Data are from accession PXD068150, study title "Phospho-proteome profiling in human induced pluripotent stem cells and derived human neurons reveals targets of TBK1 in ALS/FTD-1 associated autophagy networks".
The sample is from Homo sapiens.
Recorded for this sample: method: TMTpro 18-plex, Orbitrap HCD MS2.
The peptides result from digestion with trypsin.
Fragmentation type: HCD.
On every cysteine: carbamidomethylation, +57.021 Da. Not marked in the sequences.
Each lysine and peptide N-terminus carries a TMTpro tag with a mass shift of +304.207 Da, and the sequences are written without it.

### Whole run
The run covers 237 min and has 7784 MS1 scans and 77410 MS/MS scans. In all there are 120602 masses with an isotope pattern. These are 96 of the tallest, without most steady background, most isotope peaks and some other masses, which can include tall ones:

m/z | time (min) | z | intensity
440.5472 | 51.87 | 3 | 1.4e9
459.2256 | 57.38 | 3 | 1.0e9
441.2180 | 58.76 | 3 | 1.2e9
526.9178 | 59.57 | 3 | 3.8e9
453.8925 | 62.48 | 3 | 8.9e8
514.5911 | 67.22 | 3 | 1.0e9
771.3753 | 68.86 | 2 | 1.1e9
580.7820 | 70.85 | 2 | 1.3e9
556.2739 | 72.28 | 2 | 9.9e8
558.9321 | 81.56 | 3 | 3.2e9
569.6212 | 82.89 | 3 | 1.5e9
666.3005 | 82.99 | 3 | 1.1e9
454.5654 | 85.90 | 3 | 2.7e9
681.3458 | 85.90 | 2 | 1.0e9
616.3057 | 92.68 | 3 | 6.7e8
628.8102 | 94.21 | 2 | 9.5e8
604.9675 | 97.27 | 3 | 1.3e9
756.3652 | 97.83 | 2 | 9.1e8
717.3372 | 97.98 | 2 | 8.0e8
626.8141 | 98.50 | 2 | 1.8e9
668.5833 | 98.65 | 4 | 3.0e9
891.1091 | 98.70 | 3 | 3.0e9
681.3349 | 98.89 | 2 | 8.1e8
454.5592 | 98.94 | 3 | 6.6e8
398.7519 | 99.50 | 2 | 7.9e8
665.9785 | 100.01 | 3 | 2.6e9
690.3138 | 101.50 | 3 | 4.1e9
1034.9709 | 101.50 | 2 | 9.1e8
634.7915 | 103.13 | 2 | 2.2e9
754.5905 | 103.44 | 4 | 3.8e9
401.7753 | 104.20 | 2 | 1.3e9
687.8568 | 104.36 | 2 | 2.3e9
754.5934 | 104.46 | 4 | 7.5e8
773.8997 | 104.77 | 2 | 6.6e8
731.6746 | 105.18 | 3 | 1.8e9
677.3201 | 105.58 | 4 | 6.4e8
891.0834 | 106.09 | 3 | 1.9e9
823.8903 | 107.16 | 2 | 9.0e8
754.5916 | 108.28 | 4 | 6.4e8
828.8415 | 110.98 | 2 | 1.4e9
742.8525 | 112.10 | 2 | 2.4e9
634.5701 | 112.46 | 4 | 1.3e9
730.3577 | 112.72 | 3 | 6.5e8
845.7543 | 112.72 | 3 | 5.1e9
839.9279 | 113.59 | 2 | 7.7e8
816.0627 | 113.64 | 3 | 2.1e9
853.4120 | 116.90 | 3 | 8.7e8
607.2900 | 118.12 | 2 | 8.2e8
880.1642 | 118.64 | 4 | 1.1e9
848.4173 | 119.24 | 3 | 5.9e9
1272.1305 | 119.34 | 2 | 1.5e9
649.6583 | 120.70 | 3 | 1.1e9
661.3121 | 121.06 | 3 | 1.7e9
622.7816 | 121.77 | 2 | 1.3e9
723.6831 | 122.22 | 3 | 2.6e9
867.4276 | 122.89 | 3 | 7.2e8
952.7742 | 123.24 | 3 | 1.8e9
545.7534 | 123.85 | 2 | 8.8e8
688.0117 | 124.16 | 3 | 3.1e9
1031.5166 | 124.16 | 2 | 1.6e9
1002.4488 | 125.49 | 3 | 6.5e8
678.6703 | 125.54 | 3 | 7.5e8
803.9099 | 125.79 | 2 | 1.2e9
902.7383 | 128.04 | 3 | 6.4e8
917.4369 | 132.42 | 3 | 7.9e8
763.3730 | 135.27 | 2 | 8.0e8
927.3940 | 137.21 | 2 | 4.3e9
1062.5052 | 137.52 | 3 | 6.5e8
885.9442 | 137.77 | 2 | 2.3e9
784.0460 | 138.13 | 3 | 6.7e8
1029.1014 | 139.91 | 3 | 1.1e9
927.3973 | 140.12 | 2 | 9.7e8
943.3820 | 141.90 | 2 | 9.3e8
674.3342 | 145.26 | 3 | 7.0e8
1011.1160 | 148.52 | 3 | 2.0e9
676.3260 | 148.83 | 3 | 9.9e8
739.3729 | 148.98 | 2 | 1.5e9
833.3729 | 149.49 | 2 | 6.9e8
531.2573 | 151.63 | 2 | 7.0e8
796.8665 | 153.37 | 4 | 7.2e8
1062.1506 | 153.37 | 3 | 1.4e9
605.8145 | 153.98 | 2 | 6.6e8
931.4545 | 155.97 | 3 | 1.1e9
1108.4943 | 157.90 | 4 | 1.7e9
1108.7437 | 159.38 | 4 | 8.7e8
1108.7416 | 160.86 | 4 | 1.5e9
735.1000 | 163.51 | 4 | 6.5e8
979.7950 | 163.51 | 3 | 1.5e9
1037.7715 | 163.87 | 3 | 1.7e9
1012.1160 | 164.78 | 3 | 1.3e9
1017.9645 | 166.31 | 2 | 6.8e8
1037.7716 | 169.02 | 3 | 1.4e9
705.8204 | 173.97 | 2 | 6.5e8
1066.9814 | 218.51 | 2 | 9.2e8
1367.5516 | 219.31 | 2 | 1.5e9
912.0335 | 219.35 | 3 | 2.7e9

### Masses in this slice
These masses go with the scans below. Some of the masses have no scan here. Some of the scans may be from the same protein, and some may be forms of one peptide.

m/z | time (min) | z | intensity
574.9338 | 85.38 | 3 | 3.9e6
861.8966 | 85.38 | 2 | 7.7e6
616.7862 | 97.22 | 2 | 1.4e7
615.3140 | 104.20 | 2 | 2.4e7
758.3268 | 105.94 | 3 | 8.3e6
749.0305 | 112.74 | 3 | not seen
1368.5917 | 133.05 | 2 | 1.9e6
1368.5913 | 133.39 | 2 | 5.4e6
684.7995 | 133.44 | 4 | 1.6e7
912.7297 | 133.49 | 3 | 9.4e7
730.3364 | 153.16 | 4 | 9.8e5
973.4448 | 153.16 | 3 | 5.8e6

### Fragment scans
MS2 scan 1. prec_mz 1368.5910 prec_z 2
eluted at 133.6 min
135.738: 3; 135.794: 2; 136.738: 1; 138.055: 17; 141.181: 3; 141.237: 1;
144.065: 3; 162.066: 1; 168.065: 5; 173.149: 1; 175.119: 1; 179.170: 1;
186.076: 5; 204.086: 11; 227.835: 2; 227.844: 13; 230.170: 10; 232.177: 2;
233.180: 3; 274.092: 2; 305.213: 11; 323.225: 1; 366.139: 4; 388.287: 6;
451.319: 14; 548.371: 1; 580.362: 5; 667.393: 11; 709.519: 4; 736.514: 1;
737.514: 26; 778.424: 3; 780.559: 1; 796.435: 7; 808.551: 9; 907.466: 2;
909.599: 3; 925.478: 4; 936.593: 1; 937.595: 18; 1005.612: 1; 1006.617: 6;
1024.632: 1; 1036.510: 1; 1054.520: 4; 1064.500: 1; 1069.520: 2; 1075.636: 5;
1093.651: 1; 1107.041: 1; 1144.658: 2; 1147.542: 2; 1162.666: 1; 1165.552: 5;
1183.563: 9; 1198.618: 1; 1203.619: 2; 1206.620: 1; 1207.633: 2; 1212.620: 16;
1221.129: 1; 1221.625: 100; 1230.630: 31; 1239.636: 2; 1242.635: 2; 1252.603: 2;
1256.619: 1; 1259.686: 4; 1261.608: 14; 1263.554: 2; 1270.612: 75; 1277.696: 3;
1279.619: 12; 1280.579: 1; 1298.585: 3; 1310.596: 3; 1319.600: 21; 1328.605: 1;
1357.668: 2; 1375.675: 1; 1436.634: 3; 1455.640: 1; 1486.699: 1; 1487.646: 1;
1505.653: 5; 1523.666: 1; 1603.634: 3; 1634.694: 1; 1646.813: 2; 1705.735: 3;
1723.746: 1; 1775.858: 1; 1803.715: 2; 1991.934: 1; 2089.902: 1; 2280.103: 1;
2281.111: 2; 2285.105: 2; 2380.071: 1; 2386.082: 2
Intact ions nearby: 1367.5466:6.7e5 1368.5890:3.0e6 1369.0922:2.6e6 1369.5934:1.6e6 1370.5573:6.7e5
Putative IDs:
1. KAES(ph)S(ph)S(ph)DEEEESEK [0.90]
Source protein: PH-interacting protein (PHIP, Q8WWQ0)
Assignments:
305.213: intact tag
451.319: y1
580.362: y2
667.393: y3
709.519: a1
737.514: b1
778.424: y4-H2O
780.559: a2
796.435: y4
808.551: b2
907.466: y5-H2O
909.599: a3
925.478: y5
937.595: b3
1006.617: b4-H3PO4
1036.510: y6-H2O
1054.520: y6
1165.552: y7-H2O
1183.563: y7
1280.579: y8-H2O
1298.585: y8
1319.600: precursor-H3PO4²⁺
1455.640: b7-H3PO4

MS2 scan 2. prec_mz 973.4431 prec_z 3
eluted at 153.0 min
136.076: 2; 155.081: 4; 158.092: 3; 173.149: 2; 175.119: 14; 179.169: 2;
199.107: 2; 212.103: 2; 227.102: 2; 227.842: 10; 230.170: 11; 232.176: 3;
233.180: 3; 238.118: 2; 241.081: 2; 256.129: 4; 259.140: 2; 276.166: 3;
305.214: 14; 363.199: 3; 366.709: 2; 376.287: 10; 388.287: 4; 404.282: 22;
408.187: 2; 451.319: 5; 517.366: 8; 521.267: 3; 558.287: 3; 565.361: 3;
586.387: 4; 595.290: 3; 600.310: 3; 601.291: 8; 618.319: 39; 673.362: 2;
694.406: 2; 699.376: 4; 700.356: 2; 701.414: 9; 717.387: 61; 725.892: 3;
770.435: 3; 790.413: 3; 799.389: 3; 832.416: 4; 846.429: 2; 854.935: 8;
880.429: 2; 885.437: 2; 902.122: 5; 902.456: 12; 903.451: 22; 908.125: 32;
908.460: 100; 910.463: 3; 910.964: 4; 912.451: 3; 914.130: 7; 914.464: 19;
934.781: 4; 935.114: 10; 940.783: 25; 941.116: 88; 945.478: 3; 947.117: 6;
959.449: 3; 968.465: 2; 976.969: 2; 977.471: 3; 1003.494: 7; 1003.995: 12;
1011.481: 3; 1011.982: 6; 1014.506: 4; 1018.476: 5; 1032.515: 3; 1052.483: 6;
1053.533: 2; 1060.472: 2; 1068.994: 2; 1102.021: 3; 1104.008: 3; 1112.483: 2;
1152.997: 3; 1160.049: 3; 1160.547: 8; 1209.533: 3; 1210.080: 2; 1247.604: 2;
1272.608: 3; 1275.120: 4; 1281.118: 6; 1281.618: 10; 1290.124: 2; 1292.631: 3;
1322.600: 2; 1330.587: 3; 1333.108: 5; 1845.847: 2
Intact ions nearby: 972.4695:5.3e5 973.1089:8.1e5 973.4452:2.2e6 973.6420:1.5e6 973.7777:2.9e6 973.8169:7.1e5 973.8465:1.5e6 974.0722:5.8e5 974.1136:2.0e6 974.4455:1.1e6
Putative IDs:
1. VLS(ph)DS(ph)EDEEKDADVPGTSTR [0.99]
Source protein: PH-interacting protein (PHIP, Q8WWQ0)
Assignments:
158.092: y1-NH3
175.119: y1
238.118: internal-PGT-H2O
256.129: internal-PGT
259.140: y2-NH3
276.166: y2
305.214: intact tag
363.199: y3
376.287: a1
404.282: b1
517.366: b2
521.267: y5
586.387: b3-H3PO4
600.310: y6-H2O
601.291: y6-NH3
618.319: y6
699.376: y7-H2O
700.356: y7-NH3
701.414: b4-H3PO4
717.387: y7
725.892: y11²⁺
790.413: y12²⁺
799.389: b4
832.416: y8
846.429: y13-NH3²⁺
854.935: y13²⁺
885.437: y9-H2O
903.451: y9
912.451: y14²⁺
940.783: precursor-H3PO4³⁺
959.449: b11-H3PO4²⁺
968.465: y15-NH3²⁺
976.969: y15²⁺
977.471: y15²⁺ iso1
1011.481: y16-H3PO4²⁺
1011.982: y16-H3PO4²⁺ iso1
1018.476: y10
1052.483: b13-H3PO4²⁺
1060.472: y16²⁺
1068.994: y17-H3PO4²⁺
1102.021: b14-H3PO4²⁺
1112.483: b7-H3PO4

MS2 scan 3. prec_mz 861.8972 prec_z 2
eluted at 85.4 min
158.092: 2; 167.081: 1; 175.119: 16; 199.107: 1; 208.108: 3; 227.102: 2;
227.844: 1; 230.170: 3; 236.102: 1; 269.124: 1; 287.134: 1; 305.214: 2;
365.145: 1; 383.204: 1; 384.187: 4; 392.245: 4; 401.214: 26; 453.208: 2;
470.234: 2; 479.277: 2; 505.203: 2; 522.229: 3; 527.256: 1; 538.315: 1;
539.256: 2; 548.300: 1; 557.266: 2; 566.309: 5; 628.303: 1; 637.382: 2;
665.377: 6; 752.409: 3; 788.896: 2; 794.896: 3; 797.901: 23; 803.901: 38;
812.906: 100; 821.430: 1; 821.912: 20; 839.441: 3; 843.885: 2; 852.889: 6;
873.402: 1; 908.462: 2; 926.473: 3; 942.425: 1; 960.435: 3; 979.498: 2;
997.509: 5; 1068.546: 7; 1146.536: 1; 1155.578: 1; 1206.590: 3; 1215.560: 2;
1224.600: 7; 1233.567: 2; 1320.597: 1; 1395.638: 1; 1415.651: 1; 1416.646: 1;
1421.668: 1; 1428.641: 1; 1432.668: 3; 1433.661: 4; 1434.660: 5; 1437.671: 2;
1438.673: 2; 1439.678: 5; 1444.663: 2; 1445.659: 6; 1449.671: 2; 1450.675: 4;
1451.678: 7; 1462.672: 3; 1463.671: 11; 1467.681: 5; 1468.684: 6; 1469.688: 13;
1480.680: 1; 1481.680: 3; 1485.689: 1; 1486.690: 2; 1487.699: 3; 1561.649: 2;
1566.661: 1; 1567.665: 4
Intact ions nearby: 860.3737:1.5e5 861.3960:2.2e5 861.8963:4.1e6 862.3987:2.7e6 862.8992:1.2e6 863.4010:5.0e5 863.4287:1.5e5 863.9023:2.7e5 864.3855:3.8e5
Putative IDs:
1. SSSVSSSAASS(ph)PER [0.99]
Source protein: PH-interacting protein (PHIP, Q8WWQ0)
Assignments:
158.092: y1-NH3
175.119: y1
199.107: internal-PE-CO
227.102: internal-PE
287.134: y2-NH3
305.214: intact tag
383.204: y3-H2O
384.187: y3-NH3
392.245: b1
401.214: y3
470.234: y4-H3PO4
479.277: b2
538.315: a3
548.300: b3-H2O
557.266: y5-H3PO4
566.309: b3
628.303: y6-H3PO4
637.382: a4
665.377: b4
752.409: b5
812.906: precursor-H3PO4²⁺
821.430: b6-H2O
839.441: b6
852.889: precursor-H2O²⁺
873.402: y9-H3PO4
908.462: b7-H2O
926.473: b7
960.435: y10-H3PO4
979.498: b8-H2O
997.509: b8
1068.546: b9
1146.536: y12-H3PO4
1155.578: b10
1224.600: b11-H3PO4
1233.567: y13-H3PO4

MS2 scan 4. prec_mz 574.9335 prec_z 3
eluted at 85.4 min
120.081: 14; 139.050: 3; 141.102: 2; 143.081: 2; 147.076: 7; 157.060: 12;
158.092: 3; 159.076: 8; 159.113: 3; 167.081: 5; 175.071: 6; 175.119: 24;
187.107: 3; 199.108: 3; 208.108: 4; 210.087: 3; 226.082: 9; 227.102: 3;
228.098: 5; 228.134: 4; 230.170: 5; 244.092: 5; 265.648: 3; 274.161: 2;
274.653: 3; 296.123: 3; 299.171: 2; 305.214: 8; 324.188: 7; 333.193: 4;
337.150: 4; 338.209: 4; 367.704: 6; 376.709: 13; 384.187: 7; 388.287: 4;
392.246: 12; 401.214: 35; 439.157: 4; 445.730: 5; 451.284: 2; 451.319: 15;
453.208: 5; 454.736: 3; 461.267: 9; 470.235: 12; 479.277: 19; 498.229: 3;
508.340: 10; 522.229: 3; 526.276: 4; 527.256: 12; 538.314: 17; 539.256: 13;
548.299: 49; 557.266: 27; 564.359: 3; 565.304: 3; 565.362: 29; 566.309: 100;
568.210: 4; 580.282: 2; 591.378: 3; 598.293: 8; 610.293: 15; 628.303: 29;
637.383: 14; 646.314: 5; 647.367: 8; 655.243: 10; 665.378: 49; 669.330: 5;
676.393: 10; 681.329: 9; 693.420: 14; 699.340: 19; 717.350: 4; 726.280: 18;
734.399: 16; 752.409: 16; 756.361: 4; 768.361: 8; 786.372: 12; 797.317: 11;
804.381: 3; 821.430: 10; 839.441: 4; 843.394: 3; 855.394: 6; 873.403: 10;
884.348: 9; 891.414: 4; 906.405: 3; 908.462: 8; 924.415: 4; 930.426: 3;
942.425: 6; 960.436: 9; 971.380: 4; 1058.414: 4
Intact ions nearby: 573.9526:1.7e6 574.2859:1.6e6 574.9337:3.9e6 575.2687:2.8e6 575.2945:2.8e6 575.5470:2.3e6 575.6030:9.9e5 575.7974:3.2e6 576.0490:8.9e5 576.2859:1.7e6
The same neutral mass as scan 3, in a different charge state and at about the same time. The peaks in common include that scan's b1, b2, b3, b4, b5, b6, y1 and y3.
Putative IDs:
1. SSSVSSSAASS(ph)PER [0.99]
Source protein: PH-interacting protein (PHIP, Q8WWQ0)
Assignments:
143.081: internal-AA
147.076: internal-SS-CO
157.060: internal-SS-H2O
158.092: y1-NH3
159.076: internal-SA
159.113: internal-SV-CO
175.071: internal-SS
175.119: y1
187.107: internal-SV
199.108: internal-PE-CO
227.102: internal-PE
305.214: intact tag
384.187: y3-NH3
392.246: b1
401.214: y3
451.284: a2
461.267: b2-H2O
470.235: y4-H3PO4
479.277: b2
538.314: a3
548.299: b3-H2O
557.266: y5-H3PO4
566.309: b3
568.210: y4
628.303: y6-H3PO4
637.383: a4
647.367: b4-H2O
655.243: y5
665.378: b4
699.340: y7-H3PO4
726.280: y6
734.399: b5-H2O
752.409: b5
786.372: y8-H3PO4
797.317: y7
821.430: b6-H2O
839.441: b6
873.403: y9-H3PO4
884.348: y8
908.462: b7-H2O
960.436: y10-H3PO4
971.380: y9
1058.414: y10

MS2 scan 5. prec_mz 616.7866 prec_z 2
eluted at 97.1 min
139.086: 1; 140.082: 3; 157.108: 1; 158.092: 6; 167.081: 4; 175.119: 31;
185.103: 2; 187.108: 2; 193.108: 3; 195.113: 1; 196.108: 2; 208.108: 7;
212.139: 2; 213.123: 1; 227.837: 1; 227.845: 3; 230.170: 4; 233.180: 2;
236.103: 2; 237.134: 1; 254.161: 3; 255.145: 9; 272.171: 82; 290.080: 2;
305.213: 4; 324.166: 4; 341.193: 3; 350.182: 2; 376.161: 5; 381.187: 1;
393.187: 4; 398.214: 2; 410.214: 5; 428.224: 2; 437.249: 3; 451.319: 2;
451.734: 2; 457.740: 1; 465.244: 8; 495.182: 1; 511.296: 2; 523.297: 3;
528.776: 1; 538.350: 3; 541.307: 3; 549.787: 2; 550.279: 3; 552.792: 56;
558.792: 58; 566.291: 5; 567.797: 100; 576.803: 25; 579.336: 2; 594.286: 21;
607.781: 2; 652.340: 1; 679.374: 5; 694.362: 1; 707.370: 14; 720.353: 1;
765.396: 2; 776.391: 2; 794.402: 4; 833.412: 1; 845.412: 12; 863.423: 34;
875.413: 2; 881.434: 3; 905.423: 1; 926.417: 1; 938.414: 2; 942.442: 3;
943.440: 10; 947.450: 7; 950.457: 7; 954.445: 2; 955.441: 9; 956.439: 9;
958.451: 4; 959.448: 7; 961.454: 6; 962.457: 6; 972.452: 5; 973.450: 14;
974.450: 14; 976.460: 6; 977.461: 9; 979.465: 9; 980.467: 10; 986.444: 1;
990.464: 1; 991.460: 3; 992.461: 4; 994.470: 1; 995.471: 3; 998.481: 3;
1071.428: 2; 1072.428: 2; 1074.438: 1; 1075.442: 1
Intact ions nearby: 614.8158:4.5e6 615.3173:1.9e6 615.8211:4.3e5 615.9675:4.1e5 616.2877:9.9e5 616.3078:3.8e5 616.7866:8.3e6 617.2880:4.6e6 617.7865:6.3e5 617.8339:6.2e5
Putative IDs:
1. CELSS(ph)PR [0.99]
Source protein: Eukaryotic translation initiation factor 4 gamma 3 (EIF4G3, O43432)
Assignments:
157.108: y1-H2O
158.092: y1-NH3
175.119: y1
254.161: y2-H2O
255.145: y2-NH3
272.171: y2
305.213: intact tag
341.193: y3-H3PO4
428.224: y4-H3PO4
437.249: a1
465.244: b1
541.307: y5-H3PO4
566.291: a2
567.797: precursor-H3PO4²⁺
594.286: b2
607.781: precursor-H2O²⁺
679.374: a3
707.370: b3
776.391: b4-H2O
794.402: b4
863.423: b5-H3PO4

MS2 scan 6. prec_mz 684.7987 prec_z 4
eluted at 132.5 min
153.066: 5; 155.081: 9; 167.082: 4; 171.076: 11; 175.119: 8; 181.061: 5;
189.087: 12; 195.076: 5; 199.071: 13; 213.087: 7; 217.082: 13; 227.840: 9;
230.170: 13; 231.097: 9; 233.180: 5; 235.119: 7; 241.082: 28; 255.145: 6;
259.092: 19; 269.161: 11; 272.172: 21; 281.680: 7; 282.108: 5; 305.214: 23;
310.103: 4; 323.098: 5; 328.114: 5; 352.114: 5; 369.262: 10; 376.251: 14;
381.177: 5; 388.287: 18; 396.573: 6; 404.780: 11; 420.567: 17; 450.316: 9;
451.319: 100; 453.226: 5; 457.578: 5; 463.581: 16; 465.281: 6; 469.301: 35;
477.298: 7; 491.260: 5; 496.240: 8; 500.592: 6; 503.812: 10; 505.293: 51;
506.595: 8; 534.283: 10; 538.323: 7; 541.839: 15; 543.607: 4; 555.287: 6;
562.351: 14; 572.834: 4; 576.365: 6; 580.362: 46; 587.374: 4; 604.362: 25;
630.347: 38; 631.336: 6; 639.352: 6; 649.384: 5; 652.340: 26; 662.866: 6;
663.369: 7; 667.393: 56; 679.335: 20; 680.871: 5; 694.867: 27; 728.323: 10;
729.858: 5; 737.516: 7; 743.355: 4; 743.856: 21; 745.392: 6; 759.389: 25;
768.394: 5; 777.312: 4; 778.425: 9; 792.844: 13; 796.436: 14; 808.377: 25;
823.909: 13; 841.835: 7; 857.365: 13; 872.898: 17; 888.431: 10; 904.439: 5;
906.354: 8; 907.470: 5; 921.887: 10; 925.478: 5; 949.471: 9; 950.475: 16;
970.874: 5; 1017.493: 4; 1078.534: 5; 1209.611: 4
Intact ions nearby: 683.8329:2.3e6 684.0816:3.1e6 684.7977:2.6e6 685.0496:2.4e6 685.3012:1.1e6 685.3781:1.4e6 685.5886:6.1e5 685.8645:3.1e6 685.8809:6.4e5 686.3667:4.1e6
Same neutral mass as scan 1, in a different charge state. Shared peaks include that scan's b1, y1, y2, y3, y4 and y5.
Putative IDs:
1. KAES(ph)S(ph)S(ph)DEEEESEK [0.99]
Source protein: PH-interacting protein (PHIP, Q8WWQ0)
Assignments:
281.680: y2-H2O²⁺
305.214: intact tag
369.262: b1²⁺
404.780: b2²⁺
451.319: y1
469.301: b3²⁺
503.812: b4-H3PO4²⁺
562.351: y2-H2O
580.362: y2
649.384: y3-H2O
667.393: y3
728.323: b7-H3PO4²⁺
737.516: b1
777.312: b7²⁺
778.425: y4-H2O
792.844: b8-H3PO4²⁺
796.436: y4
841.835: b8²⁺
857.365: b9-H3PO4²⁺
906.354: b9²⁺
907.470: y5-H2O
921.887: b10-H3PO4²⁺
925.478: y5
970.874: b10²⁺

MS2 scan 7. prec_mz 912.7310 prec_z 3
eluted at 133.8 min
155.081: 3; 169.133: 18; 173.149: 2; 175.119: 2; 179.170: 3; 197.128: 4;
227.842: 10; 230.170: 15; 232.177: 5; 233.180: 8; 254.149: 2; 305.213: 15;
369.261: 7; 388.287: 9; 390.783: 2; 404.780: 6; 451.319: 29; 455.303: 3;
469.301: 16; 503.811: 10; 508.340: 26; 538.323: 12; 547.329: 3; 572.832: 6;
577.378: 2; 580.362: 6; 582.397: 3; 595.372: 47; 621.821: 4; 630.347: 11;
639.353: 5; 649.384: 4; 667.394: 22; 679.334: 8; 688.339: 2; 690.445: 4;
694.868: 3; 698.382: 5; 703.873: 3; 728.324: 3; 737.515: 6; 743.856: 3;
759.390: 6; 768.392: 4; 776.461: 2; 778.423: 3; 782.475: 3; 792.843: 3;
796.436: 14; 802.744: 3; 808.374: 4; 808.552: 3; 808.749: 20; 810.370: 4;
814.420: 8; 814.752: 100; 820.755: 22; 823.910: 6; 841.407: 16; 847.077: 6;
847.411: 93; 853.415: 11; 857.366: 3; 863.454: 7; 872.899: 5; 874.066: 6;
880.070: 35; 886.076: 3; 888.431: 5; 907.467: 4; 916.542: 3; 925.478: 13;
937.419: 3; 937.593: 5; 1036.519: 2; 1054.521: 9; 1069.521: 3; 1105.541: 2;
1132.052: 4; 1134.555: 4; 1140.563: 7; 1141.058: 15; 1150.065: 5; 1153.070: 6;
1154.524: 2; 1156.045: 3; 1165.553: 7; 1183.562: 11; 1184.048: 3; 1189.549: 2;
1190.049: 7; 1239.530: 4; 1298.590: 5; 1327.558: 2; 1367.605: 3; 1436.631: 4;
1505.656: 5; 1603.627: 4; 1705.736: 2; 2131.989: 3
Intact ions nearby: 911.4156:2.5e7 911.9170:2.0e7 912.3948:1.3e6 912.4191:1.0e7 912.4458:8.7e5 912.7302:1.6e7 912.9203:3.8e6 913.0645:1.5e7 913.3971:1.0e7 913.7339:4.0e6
The same neutral mass as scan 1, in a different charge state and at about the same time. Recurring here: scan 1's y1, y2, y3, y4, y5, y6, y7 and y8.
Putative IDs:
1. KAES(ph)S(ph)S(ph)DEEEESEK [0.99]
Source protein: PH-interacting protein (PHIP, Q8WWQ0)
Assignments:
305.213: intact tag
369.261: b1²⁺
404.780: b2²⁺
451.319: y1
469.301: b3²⁺
503.811: b4-H3PO4²⁺
580.362: y2
649.384: y3-H2O
667.394: y3
728.324: b7-H3PO4²⁺
737.515: b1
778.423: y4-H2O
792.843: b8-H3PO4²⁺
796.436: y4
808.552: b2
857.366: b9-H3PO4²⁺
880.070: precursor-H3PO4³⁺
907.467: y5-H2O
925.478: y5
937.593: b3
1036.519: y6-H2O
1054.521: y6
1165.553: y7-H2O
1183.562: y7
1298.590: y8
1367.605: y9-H3PO4

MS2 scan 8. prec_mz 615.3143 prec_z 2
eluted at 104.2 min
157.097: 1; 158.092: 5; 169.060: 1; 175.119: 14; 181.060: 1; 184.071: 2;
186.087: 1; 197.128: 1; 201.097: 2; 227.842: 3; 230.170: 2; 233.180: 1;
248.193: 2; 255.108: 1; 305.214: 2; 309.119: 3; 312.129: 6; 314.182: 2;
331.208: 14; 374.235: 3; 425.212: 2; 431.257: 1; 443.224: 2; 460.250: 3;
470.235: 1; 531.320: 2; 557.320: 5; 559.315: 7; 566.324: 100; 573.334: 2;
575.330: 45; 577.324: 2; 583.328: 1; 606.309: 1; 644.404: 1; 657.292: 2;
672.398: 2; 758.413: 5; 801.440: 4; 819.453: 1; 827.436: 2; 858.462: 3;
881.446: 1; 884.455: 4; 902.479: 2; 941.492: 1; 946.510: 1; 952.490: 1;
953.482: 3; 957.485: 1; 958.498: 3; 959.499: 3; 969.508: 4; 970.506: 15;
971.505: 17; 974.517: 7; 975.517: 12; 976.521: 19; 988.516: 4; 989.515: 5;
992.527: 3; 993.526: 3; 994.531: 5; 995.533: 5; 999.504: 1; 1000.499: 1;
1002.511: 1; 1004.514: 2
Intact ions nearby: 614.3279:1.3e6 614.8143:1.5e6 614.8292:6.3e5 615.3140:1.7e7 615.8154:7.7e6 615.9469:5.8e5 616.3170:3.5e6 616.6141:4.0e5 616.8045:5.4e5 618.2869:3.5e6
Putative IDs:
1. S(ph)GQIEGVR [0.99]
Source protein: PH-interacting protein (PHIP, Q8WWQ0)
Assignments:
157.097: internal-GV
158.092: y1-NH3
175.119: y1
186.087: internal-GQ
305.214: intact tag
314.182: y3-NH3
331.208: y3
431.257: b2-H3PO4
443.224: y4-NH3
460.250: y4
559.315: b3-H3PO4
566.324: precursor-H3PO4²⁺
573.334: y5
606.309: precursor-H2O²⁺
657.292: b3
672.398: b4-H3PO4
758.413: y7
801.440: b5-H3PO4
858.462: b6-H3PO4

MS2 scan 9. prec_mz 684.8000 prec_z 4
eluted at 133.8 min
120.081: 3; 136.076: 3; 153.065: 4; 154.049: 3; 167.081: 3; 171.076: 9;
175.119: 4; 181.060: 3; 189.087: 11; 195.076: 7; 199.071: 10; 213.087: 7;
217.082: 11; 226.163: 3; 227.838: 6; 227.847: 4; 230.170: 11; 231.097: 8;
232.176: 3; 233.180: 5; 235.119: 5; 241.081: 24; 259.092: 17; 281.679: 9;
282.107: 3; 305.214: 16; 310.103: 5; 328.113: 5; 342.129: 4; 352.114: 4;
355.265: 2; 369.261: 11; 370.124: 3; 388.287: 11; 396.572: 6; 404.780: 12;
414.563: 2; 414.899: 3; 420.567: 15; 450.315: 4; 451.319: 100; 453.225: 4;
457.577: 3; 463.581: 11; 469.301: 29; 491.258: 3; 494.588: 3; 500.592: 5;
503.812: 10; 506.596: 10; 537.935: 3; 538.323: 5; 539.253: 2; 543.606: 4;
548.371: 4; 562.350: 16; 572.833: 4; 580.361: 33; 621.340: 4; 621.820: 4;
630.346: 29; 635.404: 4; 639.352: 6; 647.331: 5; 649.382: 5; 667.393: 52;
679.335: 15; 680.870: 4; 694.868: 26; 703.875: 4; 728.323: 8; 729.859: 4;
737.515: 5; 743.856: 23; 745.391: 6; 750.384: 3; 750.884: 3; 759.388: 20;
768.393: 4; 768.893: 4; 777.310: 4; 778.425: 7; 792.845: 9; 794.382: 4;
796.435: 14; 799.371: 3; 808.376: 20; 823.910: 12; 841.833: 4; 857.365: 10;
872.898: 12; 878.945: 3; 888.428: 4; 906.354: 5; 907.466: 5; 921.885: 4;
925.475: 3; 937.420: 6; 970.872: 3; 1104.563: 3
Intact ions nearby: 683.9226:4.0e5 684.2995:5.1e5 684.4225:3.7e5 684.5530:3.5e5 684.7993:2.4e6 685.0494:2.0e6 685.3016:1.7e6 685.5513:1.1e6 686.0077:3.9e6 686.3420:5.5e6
The same neutral mass as scan 7, in a different charge state and at about the same time. Shared peaks include that scan's b1²⁺, b2²⁺, b3²⁺, y1, y2, y3, y4 and y5.
Putative IDs:
1. KAES(ph)S(ph)S(ph)DEEEESEK [0.99]
Source protein: PH-interacting protein (PHIP, Q8WWQ0)
Assignments:
226.163: y1²⁺
281.679: y2-H2O²⁺
305.214: intact tag
369.261: b1²⁺
404.780: b2²⁺
451.319: y1
469.301: b3²⁺
503.812: b4-H3PO4²⁺
562.350: y2-H2O
580.361: y2
649.382: y3-H2O
667.393: y3
728.323: b7-H3PO4²⁺
737.515: b1
777.310: b7²⁺
778.425: y4-H2O
792.845: b8-H3PO4²⁺
796.435: y4
841.833: b8²⁺
857.365: b9-H3PO4²⁺
906.354: b9²⁺
907.466: y5-H2O
921.885: b10-H3PO4²⁺
925.475: y5
970.872: b10²⁺

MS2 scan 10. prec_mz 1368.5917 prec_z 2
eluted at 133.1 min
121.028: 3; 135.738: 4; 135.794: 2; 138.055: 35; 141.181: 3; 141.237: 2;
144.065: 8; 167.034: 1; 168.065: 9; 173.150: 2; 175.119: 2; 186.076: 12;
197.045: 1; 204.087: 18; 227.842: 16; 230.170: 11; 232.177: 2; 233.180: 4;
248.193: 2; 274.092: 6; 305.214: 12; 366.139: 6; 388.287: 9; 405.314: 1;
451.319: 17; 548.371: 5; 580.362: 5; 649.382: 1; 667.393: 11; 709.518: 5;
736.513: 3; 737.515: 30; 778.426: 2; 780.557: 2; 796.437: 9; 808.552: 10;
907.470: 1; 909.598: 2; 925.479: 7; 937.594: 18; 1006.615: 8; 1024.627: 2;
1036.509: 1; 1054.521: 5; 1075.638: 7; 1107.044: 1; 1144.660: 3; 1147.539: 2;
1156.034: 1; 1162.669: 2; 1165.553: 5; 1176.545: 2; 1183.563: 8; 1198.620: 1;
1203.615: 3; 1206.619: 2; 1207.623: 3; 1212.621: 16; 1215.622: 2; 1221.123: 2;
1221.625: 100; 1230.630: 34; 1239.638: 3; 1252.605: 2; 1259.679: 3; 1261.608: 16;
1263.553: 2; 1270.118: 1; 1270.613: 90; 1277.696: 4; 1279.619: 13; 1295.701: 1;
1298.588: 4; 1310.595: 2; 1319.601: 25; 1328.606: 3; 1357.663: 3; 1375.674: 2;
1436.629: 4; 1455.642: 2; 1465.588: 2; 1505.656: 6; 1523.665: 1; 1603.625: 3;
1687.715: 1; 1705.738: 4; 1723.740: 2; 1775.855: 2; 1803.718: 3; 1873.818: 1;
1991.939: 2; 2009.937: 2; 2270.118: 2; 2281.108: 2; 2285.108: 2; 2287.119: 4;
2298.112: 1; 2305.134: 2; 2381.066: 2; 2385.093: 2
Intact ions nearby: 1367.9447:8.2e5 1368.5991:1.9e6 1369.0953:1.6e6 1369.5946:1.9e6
The same precursor as scan 1. Recurring here: that scan's y1, y2, y3, y4, y5, y6, y7 and y8.
Putative IDs:
1. KAES(ph)S(ph)S(ph)DEEEESEK [0.99]
Source protein: PH-interacting protein (PHIP, Q8WWQ0)
Assignments:
305.214: intact tag
451.319: y1
580.362: y2
649.382: y3-H2O
667.393: y3
709.518: a1
737.515: b1
778.426: y4-H2O
780.557: a2
796.437: y4
808.552: b2
907.470: y5-H2O
909.598: a3
925.479: y5
937.594: b3
1006.615: b4-H3PO4
1036.509: y6-H2O
1054.521: y6
1165.553: y7-H2O
1183.563: y7
1298.588: y8
1319.601: precursor-H3PO4²⁺
1455.642: b7-H3PO4
1465.588: y9

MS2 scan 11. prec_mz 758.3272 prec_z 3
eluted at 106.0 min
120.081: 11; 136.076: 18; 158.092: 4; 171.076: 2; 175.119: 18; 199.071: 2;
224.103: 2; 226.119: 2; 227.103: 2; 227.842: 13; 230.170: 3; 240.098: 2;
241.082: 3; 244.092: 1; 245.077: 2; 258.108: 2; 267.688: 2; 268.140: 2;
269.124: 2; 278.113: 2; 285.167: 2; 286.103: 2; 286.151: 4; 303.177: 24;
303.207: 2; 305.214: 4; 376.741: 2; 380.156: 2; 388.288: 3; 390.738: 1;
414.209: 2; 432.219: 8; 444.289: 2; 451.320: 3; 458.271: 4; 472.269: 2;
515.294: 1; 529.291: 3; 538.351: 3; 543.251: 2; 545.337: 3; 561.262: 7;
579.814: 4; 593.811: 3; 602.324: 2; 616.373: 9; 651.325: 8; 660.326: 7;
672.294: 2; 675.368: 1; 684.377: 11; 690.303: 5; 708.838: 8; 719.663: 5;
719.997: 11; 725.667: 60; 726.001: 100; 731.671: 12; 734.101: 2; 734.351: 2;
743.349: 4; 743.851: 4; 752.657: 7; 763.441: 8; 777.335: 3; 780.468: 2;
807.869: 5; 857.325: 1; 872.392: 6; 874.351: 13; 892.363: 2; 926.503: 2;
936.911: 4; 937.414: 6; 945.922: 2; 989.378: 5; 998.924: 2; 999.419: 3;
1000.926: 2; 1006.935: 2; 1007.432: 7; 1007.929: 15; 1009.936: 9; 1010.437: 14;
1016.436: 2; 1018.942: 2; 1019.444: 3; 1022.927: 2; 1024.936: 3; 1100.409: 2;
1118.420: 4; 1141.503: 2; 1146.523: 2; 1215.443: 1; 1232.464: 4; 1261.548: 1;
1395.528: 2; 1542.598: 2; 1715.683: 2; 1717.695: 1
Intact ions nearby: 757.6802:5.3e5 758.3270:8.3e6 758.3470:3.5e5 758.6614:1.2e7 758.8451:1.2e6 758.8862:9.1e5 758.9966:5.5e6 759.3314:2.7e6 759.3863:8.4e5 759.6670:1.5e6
Putative IDs:
1. RTAFYNEDDS(ph)EEEQR [0.99]
Source protein: PH-interacting protein (PHIP, Q8WWQ0)
Assignments:
120.081: imm F
136.076: imm Y
158.092: y1-NH3
175.119: y1
240.098: internal-EQ-H2O
244.092: internal-NE
245.077: internal-ED
258.108: internal-EQ
278.113: internal-YN
285.167: y2-H2O
286.151: y2-NH3
303.177: y2
305.214: intact tag
390.738: b4²⁺
414.209: y3-H2O
432.219: y3
472.269: b5²⁺
529.291: b6²⁺
543.251: y4-H2O
545.337: b2-NH3
561.262: y4
593.811: b7²⁺
616.373: b3-NH3
651.325: b8²⁺
672.294: y5-H2O
690.303: y5
708.838: b9²⁺
725.667: precursor-H3PO4³⁺
726.001: precursor-H3PO4³⁺ iso1
743.349: b10-H3PO4²⁺
743.851: b10-H3PO4²⁺ iso1
752.657: precursor-NH3³⁺
763.441: b4-NH3
780.468: b4
807.869: b11-H3PO4²⁺
872.392: b12-H3PO4²⁺
874.351: y7-H3PO4
926.503: b5-NH3
936.911: b13-H3PO4²⁺
937.414: b13-H3PO4²⁺ iso1
989.378: y8-H3PO4
1118.420: y9-H3PO4
1232.464: y10-H3PO4
1395.528: y11-H3PO4
1542.598: y12-H3PO4

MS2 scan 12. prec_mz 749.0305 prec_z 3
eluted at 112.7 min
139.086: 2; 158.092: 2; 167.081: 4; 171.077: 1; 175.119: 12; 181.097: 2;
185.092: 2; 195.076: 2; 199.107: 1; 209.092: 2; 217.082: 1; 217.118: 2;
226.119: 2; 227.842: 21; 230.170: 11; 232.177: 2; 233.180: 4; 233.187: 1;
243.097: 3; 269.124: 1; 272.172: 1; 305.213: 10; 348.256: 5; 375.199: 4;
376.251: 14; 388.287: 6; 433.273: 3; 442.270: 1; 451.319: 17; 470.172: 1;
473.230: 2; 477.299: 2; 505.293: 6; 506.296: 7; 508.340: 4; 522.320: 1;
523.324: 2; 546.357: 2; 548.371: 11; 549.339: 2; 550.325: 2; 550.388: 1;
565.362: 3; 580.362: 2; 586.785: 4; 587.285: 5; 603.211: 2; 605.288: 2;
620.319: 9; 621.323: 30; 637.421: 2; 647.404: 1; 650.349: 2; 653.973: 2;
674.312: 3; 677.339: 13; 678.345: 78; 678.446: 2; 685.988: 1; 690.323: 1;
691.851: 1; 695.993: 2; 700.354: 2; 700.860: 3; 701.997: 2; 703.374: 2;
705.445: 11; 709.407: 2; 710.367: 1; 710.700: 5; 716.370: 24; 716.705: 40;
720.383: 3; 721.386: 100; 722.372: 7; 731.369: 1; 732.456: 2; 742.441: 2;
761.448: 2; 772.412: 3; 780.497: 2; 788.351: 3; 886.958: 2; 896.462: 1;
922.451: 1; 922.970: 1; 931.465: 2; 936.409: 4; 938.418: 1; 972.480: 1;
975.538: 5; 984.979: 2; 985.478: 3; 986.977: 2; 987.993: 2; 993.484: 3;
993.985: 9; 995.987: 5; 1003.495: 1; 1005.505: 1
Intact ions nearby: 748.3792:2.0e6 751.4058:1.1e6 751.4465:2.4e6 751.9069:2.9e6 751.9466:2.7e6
Putative IDs:
1. QLTGGVDVERNS(ph)TEAER [0.75]
2. QLTGGVDVERNST(ph)EAER [0.10]
Source protein: Eukaryotic translation initiation factor 4 gamma 3 (EIF4G3, O43432)
Assignments, taking the likeliest candidate:
158.092: y1-NH3
175.119: y1
305.213: intact tag
375.199: y3
433.273: b1
546.357: b2
586.785: y10-H3PO4²⁺
587.285: y10-H3PO4²⁺ iso1
605.288: y5
647.404: b3
674.312: y6-H3PO4
716.370: precursor-H3PO4³⁺
716.705: precursor-H3PO4³⁺ iso1
761.448: b5
788.351: y7-H3PO4
886.958: b14-H3PO4²⁺
975.538: b7

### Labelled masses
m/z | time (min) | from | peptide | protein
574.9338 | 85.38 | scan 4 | SSSVSSSAASS(ph)PER | PHIP
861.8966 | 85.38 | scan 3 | SSSVSSSAASS(ph)PER | PHIP
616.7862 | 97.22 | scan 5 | CELSS(ph)PR | EIF4G3
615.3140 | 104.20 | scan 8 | S(ph)GQIEGVR | PHIP
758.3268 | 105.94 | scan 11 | RTAFYNEDDS(ph)EEEQR | PHIP
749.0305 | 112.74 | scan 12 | QLTGGVDVERNS(ph)TEAER (site uncertain) | EIF4G3
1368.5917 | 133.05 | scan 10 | KAES(ph)S(ph)S(ph)DEEEESEK | PHIP
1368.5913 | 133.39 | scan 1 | KAES(ph)S(ph)S(ph)DEEEESEK | PHIP
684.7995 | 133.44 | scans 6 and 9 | KAES(ph)S(ph)S(ph)DEEEESEK | PHIP
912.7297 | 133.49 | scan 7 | KAES(ph)S(ph)S(ph)DEEEESEK | PHIP
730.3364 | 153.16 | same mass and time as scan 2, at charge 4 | VLS(ph)DS(ph)EDEEKDADVPGTSTR | PHIP
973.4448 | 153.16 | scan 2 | VLS(ph)DS(ph)EDEEKDADVPGTSTR | PHIP

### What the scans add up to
- Scans 1, 2, 3, 4, 6, 7, 8, 9, 10 and 11: 5 peptides of PH-interacting protein (PHIP, Q8WWQ0). These scans cover residues 692-699, 876-889, 1279-1298, 1447-1460 and 1774-1788 of its 1821 residues.
- Scans 5 and 12: 2 peptides of Eukaryotic translation initiation factor 4 gamma 3 (EIF4G3, O43432). These scans cover residues 301-307 and 1179-1195 of its 1585 residues.